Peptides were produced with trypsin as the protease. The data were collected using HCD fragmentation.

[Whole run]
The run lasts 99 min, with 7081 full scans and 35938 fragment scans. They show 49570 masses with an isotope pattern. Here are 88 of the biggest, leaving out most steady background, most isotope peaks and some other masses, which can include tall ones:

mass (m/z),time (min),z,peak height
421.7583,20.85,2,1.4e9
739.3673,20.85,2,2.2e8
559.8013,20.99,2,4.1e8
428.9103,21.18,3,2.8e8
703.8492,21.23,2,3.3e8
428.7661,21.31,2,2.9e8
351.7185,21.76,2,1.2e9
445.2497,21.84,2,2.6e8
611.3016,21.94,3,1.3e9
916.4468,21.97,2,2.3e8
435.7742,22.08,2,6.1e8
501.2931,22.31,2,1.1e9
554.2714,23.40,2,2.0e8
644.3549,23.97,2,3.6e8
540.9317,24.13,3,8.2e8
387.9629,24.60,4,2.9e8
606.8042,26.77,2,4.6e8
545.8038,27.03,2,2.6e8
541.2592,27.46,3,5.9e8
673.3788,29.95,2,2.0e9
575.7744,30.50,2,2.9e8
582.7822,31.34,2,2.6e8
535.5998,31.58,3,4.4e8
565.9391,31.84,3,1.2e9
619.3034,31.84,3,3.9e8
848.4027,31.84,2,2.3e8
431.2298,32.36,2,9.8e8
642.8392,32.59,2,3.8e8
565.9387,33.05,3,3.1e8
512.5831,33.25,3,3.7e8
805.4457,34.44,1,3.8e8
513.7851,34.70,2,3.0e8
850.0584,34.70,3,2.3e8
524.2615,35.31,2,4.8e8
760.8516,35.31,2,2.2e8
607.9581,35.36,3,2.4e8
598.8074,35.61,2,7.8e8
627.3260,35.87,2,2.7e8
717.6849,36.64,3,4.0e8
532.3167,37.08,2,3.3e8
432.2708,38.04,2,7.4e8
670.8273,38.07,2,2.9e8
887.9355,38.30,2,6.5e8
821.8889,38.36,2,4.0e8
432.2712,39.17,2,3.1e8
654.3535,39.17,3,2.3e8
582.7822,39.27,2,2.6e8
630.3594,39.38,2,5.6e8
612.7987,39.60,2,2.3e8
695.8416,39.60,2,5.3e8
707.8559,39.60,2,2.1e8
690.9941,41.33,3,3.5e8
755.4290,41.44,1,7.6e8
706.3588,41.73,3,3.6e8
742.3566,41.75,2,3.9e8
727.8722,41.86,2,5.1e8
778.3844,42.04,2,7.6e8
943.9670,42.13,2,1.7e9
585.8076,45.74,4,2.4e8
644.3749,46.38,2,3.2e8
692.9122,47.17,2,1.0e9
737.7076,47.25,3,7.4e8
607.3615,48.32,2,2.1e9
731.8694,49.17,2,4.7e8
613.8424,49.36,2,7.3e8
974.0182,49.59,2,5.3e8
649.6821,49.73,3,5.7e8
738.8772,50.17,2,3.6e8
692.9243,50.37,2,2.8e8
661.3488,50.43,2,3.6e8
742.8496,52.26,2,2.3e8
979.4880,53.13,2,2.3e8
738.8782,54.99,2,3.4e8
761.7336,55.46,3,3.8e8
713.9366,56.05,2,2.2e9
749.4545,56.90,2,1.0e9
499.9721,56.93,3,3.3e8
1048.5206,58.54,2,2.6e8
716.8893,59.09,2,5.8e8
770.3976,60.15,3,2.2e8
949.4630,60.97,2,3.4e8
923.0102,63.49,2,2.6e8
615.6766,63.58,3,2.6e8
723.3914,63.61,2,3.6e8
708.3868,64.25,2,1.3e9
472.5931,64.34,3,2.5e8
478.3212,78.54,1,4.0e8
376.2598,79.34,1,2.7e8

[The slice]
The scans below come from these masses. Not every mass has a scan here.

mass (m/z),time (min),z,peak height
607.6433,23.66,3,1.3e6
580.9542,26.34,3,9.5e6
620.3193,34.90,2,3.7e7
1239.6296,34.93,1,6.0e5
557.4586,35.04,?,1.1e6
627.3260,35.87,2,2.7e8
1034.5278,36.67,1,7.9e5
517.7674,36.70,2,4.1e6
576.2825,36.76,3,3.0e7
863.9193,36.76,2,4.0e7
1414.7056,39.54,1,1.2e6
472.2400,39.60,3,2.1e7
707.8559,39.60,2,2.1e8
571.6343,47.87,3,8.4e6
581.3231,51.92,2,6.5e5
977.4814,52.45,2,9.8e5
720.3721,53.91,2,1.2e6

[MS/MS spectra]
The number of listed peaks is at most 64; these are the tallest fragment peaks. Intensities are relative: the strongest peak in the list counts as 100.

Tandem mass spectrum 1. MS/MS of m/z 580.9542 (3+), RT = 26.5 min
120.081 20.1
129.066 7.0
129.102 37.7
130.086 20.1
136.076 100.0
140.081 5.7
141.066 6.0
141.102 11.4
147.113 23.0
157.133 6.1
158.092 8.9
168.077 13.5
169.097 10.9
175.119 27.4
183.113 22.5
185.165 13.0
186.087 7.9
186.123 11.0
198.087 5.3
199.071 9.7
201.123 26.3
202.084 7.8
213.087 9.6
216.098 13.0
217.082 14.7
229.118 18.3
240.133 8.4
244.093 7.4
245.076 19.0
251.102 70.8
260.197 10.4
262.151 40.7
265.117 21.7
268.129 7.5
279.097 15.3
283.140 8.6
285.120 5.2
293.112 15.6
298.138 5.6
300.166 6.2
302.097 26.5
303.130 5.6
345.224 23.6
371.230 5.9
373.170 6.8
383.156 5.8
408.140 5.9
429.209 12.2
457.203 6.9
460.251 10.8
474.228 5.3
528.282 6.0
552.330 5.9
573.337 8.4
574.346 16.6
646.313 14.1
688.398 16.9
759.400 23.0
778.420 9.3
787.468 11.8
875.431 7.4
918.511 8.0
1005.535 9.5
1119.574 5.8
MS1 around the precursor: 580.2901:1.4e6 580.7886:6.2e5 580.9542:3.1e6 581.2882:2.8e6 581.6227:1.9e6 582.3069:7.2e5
Assignments: 147.113 (y1 +K), 260.197 (y2 +I), 688.398 (y5 +NK(+57.02)E), 787.468 (y6 +V), 918.511 (y7 +M), 1005.535 (y8 +S), 1119.574 (y9 +N), 229.118 (b2 +ID), 129.102 (y1-H2O), 130.086 (y1-NH3), 371.230 (y3-H2O), 201.123 (a2), 285.120 (TNS-H2O internal), 303.130 (TNS internal), 408.140 (DYE internal), 429.209 (NK(+57.02)E internal), 136.076 (immonium Y)
Ranked matches:
* IDYETNSMVNK(+57.02)EIK	0.70

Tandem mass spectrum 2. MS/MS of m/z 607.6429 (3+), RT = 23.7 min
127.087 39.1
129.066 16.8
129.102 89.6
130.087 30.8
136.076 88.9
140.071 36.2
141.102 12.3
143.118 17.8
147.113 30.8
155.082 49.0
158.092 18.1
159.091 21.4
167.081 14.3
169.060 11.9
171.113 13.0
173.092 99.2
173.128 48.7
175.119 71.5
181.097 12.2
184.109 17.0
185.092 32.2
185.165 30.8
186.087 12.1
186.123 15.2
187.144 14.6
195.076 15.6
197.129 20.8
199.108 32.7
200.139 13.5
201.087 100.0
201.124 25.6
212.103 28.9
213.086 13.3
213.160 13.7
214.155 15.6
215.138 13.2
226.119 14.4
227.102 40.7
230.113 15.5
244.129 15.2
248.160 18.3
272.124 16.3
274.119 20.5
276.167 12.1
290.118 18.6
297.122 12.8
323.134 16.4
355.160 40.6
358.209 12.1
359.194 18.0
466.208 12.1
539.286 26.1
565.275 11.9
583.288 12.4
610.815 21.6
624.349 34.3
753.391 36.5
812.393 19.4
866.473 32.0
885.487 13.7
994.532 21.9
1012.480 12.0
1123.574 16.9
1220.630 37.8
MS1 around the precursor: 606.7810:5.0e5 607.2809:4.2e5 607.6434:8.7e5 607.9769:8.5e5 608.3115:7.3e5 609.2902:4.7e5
Assignments: 175.119 (y1 +R), 624.349 (y5), 753.391 (y6 +E), 866.473 (y7 +L), 994.532 (y8 +Q), 1123.574 (y9 +E), 1220.630 (y10 +P), 610.815 (y10^2), 230.113 (b2 +QT), 158.092 (y1-NH3), 212.103 (b2-H2O), 213.086 (b2-NH3), 583.288 (b6-H2O), 226.119 (GSV-H2O internal), 244.129 (GSV internal), 355.160 (PEQ internal), 136.076 (immonium Y)
Ranked matches:
* QTQGSVPEQLESAKYR	0.99

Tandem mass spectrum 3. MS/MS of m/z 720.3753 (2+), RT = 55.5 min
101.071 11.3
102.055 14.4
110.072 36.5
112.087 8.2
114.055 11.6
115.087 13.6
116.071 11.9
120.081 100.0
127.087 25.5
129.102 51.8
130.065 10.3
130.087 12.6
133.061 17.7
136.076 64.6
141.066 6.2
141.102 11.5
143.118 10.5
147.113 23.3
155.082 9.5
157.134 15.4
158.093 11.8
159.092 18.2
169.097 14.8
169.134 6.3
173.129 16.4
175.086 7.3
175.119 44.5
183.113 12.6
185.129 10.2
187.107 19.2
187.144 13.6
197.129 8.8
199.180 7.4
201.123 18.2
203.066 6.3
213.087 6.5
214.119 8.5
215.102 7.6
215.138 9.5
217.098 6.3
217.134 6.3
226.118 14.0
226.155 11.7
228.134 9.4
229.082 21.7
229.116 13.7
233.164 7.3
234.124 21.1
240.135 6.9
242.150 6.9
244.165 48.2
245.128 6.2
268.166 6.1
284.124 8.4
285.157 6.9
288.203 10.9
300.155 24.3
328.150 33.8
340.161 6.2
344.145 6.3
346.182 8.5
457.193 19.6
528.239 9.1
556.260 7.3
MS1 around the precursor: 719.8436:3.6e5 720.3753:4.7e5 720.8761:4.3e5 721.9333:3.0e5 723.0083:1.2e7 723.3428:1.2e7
Assignments: 147.113 (y1 +K), 244.165 (y2 +P), 114.055 (b1 +(+42.01)-A), 229.082 (b2 +D), 328.150 (b3 +V), 457.193 (b4 +E), 556.260 (b5 +V), 129.102 (y1-H2O), 130.087 (y1-NH3), 226.155 (y2-H2O), 300.155 (a3), 102.055 (immonium E)
Ranked matches:
* (+42.01)-ADVEVDAAAAAGIPK	0.99

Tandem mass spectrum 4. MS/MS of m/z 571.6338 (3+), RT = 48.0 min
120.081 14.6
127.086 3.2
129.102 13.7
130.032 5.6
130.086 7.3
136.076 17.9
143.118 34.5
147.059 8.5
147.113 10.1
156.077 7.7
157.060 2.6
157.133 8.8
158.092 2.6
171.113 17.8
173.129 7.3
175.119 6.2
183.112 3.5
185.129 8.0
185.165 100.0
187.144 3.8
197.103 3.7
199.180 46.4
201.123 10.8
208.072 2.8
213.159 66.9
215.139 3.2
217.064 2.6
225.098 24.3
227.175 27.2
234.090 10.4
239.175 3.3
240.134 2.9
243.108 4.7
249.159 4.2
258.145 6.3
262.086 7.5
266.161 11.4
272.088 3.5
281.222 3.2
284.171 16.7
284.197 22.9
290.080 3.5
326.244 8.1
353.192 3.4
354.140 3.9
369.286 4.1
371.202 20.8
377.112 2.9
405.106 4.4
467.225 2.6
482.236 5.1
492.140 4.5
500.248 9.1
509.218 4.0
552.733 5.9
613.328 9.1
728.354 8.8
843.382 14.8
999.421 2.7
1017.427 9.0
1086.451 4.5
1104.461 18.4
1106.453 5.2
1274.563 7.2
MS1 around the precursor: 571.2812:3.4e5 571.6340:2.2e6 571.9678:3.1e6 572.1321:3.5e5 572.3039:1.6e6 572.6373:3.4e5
Assignments: 147.113 (y1 +K), 284.171 (y2 +H), 371.202 (y3 +S), 500.248 (y4 +E), 613.328 (y5 +L), 728.354 (y6 +D), 843.382 (y7 +D), 1017.427 (y8 +C(+71.04)), 509.218 (y8^2), 1104.461 (y9 +S), 552.733 (y9^2), 1274.563 (y11 +GL), 213.159 (b2 +VL), 326.244 (b3 +L), 129.102 (y1-H2O), 130.086 (y1-NH3), 266.161 (y2-H2O), 353.192 (y3-H2O), 482.236 (y4-H2O), 999.421 (y8-H2O), 1086.451 (y9-H2O), 185.165 (a2), 143.118 (LG-CO internal), 171.113 (LG internal), 173.129 (LS-CO internal), 183.112 (LS-H2O internal), 197.103 (SH-CO internal), 199.180 (LL-CO internal), 201.123 (LS internal), 225.098 (SH internal), 227.175 (LL internal), 234.090 (SC(+71.04)-CO internal), 240.134 (GLS-H2O internal), 258.145 (GLS internal), 262.086 (SC(+71.04) internal), 284.197 (LLG internal), 290.080 (C(+71.04)D internal), 354.140 (ESH internal), 377.112 (SC(+71.04)D internal), 405.106 (C(+71.04)DD internal), 467.225 (LESH internal), 492.140 (SC(+71.04)DD internal)
Ranked matches:
* VLLLGLSC(+71.04)DDLESHK	0.90

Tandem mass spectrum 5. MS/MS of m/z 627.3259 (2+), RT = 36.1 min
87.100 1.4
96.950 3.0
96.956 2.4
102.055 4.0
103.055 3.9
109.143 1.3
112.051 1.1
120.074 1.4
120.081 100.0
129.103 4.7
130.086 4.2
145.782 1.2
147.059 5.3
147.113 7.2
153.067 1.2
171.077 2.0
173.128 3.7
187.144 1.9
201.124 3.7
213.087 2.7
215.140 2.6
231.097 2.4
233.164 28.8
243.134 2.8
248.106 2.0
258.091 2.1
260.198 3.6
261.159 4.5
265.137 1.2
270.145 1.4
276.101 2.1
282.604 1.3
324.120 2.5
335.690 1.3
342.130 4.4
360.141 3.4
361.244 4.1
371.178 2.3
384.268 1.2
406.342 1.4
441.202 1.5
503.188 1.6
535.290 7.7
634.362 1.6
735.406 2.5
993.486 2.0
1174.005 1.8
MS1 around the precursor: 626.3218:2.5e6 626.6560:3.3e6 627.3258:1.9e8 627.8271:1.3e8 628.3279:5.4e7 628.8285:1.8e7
Assignments: 147.113 (y1 +K), 260.198 (y2 +L), 361.244 (y3 +T), 535.290 (y4 +C(+71.04)), 634.362 (y5 +V), 735.406 (y6 +T), 993.486 (y8 +EE), 261.159 (b2 +FL), 129.103 (y1-H2O), 130.086 (y1-NH3), 233.164 (a2), 173.128 (TV-CO internal), 187.144 (TL-CO internal), 201.124 (TV internal), 213.087 (ET-H2O internal), 215.140 (TL internal), 231.097 (ET internal), 243.134 (LE internal), 248.106 (C(+71.04)T-CO internal), 258.091 (C(+71.04)T-H2O internal), 276.101 (C(+71.04)T internal), 342.130 (EET-H2O internal), 360.141 (EET internal), 102.055 (immonium E), 120.081 (immonium F)
Ranked matches:
* FLEETVC(+71.04)TLK	0.90

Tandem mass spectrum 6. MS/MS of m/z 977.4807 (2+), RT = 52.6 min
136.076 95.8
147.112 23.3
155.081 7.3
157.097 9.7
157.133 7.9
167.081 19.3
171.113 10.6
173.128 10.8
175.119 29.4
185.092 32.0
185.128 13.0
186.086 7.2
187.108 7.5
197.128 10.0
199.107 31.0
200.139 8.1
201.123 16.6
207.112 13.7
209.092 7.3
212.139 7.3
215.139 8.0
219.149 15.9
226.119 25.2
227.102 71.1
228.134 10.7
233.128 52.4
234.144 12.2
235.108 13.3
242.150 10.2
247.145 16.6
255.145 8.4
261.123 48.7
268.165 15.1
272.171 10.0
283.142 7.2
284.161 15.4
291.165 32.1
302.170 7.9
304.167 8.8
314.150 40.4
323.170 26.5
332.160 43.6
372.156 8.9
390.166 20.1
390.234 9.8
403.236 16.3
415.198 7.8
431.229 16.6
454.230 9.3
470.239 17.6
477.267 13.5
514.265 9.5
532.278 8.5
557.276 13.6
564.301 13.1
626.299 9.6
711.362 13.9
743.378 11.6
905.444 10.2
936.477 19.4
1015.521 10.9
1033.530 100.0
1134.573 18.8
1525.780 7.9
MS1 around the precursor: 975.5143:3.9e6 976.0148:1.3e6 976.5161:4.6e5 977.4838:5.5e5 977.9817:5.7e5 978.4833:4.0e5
Assignments: 147.112 (y1 +K), 234.144 (y2 +S), 291.165 (y3 +G), 390.234 (y4 +V), 477.267 (y5 +S), 564.301 (y6 +S), 711.362 (y7 +F), 936.477 (y9 +PQ), 1033.530 (y10 +P), 1134.573 (y11 +T), 261.123 (b2 +YP), 390.166 (b3 +E), 1015.521 (y10-H2O), 372.156 (b3-H2O), 233.128 (a2), 314.150 (PSF-H2O internal), 323.170 (PPQ internal), 332.160 (PSF internal), 431.229 (PSFV internal), 470.239 (PPQF internal), 532.278 (PSFVT internal), 136.076 (immonium Y)
Ranked matches:
* YPEPSFVTPPQFSSVGSK	0.99

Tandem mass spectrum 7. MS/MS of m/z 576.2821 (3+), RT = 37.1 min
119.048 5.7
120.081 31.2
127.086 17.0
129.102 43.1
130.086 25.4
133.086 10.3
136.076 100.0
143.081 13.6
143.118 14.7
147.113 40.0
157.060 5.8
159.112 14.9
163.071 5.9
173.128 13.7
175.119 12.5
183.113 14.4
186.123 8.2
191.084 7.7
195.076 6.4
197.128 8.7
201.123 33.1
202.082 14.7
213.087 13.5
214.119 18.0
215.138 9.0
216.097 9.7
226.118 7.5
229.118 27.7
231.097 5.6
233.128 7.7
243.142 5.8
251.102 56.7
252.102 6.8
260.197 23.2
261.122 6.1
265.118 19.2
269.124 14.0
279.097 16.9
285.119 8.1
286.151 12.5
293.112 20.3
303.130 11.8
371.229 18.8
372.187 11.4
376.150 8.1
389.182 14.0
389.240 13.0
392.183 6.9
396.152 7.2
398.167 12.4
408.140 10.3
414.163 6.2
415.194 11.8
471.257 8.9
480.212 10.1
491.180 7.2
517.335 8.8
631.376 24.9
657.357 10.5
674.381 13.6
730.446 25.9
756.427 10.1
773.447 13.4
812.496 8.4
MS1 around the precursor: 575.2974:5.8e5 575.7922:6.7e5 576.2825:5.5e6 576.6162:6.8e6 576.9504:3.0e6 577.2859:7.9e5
Assignments: 147.113 (y1 +K), 260.197 (y2 +I), 389.240 (y3 +E), 674.381 (y5 +NK(+43.01)), 773.447 (y6 +V), 229.118 (b2 +ID), 392.183 (b3 +Y), 129.102 (y1-H2O), 130.086 (y1-NH3), 371.229 (y3-H2O), 657.357 (y5-NH3), 756.427 (y6-NH3), 201.123 (a2), 285.119 (TNS-H2O internal), 303.130 (TNS internal), 408.140 (DYE internal), 415.194 (NK(+43.01)E internal), 136.076 (immonium Y)
Ranked matches:
* IDYETNSMVNK(+43.01)EIK	0.85

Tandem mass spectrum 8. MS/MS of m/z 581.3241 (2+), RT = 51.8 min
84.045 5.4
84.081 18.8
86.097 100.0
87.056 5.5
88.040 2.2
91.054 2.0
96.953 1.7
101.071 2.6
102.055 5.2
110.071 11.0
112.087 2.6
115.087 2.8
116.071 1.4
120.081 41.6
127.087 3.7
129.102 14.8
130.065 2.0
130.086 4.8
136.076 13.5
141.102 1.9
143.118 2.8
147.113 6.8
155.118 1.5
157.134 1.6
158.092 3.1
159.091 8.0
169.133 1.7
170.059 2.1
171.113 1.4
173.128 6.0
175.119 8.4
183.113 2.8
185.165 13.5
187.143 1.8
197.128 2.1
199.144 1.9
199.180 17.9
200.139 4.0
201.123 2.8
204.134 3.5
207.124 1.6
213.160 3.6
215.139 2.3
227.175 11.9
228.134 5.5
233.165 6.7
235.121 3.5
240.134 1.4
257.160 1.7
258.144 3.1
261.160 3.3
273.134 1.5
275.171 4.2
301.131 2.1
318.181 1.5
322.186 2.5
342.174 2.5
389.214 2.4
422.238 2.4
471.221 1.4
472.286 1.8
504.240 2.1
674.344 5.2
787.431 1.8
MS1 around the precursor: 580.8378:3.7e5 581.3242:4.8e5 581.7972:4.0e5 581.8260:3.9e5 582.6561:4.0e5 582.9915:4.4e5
Assignments: 147.113 (y1 +K), 204.134 (y2 +G), 275.171 (y3 +A), 389.214 (y4 +N), 504.240 (y5 +D), 674.344 (y7 +GL), 787.431 (y8 +L), 227.175 (b2 +LL), 129.102 (y1-H2O), 130.086 (y1-NH3), 257.160 (y3-H2O), 258.144 (y3-NH3), 199.180 (a2), 84.081 (immonium K-NH3), 86.097 (immonium L/I), 87.056 (immonium N), 88.040 (immonium D)
Ranked matches:
* LLM(+15.99)LGLDNAGK picked at isotope +1	0.90
* VLNINWFQK	0.10
More than one peptide fits the precursor and some of the fragments.

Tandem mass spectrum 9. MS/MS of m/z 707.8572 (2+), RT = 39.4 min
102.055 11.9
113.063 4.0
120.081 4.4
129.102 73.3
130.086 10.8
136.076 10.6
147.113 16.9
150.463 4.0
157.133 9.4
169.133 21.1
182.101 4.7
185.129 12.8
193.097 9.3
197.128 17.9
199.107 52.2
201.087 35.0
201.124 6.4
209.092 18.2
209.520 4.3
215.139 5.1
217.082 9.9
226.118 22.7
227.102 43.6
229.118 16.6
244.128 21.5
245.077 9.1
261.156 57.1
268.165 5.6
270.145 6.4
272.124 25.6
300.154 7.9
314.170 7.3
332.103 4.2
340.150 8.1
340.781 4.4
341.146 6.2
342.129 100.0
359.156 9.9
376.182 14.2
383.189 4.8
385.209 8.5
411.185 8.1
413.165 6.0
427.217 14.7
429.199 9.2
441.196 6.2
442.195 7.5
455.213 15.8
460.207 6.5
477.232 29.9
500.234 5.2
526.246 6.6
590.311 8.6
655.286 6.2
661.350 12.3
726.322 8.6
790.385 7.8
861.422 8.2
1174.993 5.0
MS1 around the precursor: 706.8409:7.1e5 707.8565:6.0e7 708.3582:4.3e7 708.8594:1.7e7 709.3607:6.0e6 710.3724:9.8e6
Assignments: 147.113 (y1 +K), 261.156 (y2 +N), 376.182 (y3 +D), 477.232 (y4 +T), 590.311 (y5 +I), 661.350 (y6 +A), 790.385 (y7 +E), 861.422 (y8 +A), 197.128 (b2 +VP), 441.196 (b4 +ED), 129.102 (y1-H2O), 130.086 (y1-NH3), 244.128 (y2-NH3), 359.156 (y3-NH3), 460.207 (y4-NH3), 169.133 (a2), 272.124 (AEA internal), 300.154 (DLA internal), 314.170 (LAE internal), 342.129 (PED internal), 385.209 (LAEA internal), 429.199 (EDLA internal), 455.213 (PEDL internal), 526.246 (PEDLA internal), 102.055 (immonium E)
Ranked matches:
* VPEDLAEAITDNK	0.99

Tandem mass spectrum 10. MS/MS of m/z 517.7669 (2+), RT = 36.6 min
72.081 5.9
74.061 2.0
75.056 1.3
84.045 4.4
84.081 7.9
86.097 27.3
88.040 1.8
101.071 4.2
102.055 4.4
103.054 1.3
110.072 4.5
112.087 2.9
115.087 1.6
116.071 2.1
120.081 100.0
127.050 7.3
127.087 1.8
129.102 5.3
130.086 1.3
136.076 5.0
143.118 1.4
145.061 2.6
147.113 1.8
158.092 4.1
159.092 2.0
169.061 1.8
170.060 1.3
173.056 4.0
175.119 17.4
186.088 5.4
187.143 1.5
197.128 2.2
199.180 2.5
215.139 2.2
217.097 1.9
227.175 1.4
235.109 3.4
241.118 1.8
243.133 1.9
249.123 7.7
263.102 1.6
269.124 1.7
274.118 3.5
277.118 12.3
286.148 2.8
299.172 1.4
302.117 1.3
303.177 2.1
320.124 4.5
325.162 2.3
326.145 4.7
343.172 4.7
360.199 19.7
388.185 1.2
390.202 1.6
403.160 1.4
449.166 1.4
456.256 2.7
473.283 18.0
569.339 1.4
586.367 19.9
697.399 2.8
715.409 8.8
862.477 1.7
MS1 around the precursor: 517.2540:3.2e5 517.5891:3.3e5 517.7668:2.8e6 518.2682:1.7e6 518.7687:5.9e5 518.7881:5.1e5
Assignments: 175.119 (y1 +R), 303.177 (y2 +Q), 360.199 (y3 +G), 473.283 (y4 +L), 586.367 (y5 +L), 715.409 (y6 +E), 862.477 (y7 +F), 173.056 (b2 +GD), 320.124 (b3 +F), 449.166 (b4 +E), 158.092 (y1-NH3), 286.148 (y2-NH3), 343.172 (y3-NH3), 456.256 (y4-NH3), 569.339 (y5-NH3), 697.399 (y6-H2O), 302.117 (b3-H2O), 145.061 (a2), 186.088 (GQ internal), 199.180 (LL-CO internal), 215.139 (EL-CO internal), 227.175 (LL internal), 235.109 (DF-CO internal), 243.133 (EL internal), 249.123 (FE-CO internal), 263.102 (DF internal), 277.118 (FE internal), 299.172 (LGQ internal), 390.202 (FEL internal), 84.045 (immonium E-H2O), 86.097 (immonium L/I), 88.040 (immonium D), 101.071 (immonium Q), 102.055 (immonium E), 112.087 (immonium R-NH3), 120.081 (immonium F)
Ranked matches:
* GDFELLGQR	0.99

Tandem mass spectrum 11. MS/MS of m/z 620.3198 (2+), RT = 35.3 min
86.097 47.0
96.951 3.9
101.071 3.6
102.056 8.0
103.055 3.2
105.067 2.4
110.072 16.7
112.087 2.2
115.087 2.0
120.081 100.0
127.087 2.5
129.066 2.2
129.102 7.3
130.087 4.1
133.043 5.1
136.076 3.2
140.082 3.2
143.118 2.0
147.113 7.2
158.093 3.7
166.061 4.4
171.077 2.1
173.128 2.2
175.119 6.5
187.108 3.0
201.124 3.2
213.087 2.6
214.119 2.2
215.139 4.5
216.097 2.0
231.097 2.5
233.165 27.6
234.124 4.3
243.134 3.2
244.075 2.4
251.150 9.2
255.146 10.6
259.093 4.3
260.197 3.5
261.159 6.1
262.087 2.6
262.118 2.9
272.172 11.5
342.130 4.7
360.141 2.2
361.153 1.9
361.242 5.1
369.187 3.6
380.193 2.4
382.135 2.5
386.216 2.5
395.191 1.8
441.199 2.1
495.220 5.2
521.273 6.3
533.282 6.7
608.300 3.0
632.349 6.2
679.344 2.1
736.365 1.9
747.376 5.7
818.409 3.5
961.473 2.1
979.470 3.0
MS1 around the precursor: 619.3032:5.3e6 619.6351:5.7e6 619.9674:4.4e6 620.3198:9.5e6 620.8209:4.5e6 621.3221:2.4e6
Against scan 5, this peptide measures about 14.01 Da lighter. The peaks in common include scan 5's b2, y1, y2 and y3. Moved by the same mass: scan 5's y4 to 521.273, y8 to 979.470.
Assignments: 147.113 (y1 +K), 260.197 (y2 +L), 361.242 (y3 +T), 521.273 (y4 +C(+57.02)), 979.470 (y8), 261.159 (b2 +FL), 129.102 (y1-H2O), 130.087 (y1-NH3), 961.473 (y8-H2O), 233.165 (a2), 173.128 (TV-CO internal), 201.124 (TV internal), 213.087 (ET-H2O internal), 215.139 (TL internal), 231.097 (ET internal), 243.134 (LE internal), 244.075 (C(+57.02)T-H2O internal), 259.093 (EE internal), 262.087 (C(+57.02)T internal), 342.130 (EET-H2O internal), 360.141 (EET internal), 361.153 (TVC(+57.02) internal), 86.097 (immonium L/I), 102.056 (immonium E), 120.081 (immonium F), 133.043 (immonium C(cam))
Ranked matches:
* FLEETVC(+57.02)TLK	0.95
Probable second peptide in the scan: LHEDLAGSSQADVFNPR (3+), giving 175.119 (y1), 251.150 (b2), 272.172 (y2), 380.193 (b3), 386.216 (y3), 495.220 (b4), 533.282 (y4), 608.300 (b5), 632.349 (y5), 736.365 (b7), 747.376 (y6), 818.409 (y7)

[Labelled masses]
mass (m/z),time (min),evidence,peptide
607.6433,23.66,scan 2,QTQGSVPEQLESAKYR
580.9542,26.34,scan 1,IDYETNSMVNK(+57.02)EIK (uncertain)
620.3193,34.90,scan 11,FLEETVC(+57.02)TLK
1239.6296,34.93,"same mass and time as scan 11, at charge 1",FLEETVC(+57.02)TLK
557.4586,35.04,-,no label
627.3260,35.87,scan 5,FLEETVC(+71.04)TLK
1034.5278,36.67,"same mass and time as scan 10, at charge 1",GDFELLGQR
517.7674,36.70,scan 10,GDFELLGQR
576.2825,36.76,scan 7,IDYETNSMVNK(+43.01)EIK
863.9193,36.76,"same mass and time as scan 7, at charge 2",IDYETNSMVNK(+43.01)EIK
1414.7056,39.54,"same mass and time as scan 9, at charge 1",VPEDLAEAITDNK
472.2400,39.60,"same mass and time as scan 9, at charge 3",VPEDLAEAITDNK
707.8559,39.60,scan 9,VPEDLAEAITDNK
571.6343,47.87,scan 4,VLLLGLSC(+71.04)DDLESHK
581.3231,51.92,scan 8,LLM(+15.99)LGLDNAGK picked at isotope +1
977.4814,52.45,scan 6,YPEPSFVTPPQFSSVGSK
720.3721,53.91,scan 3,(+42.01)-ADVEVDAAAAAGIPK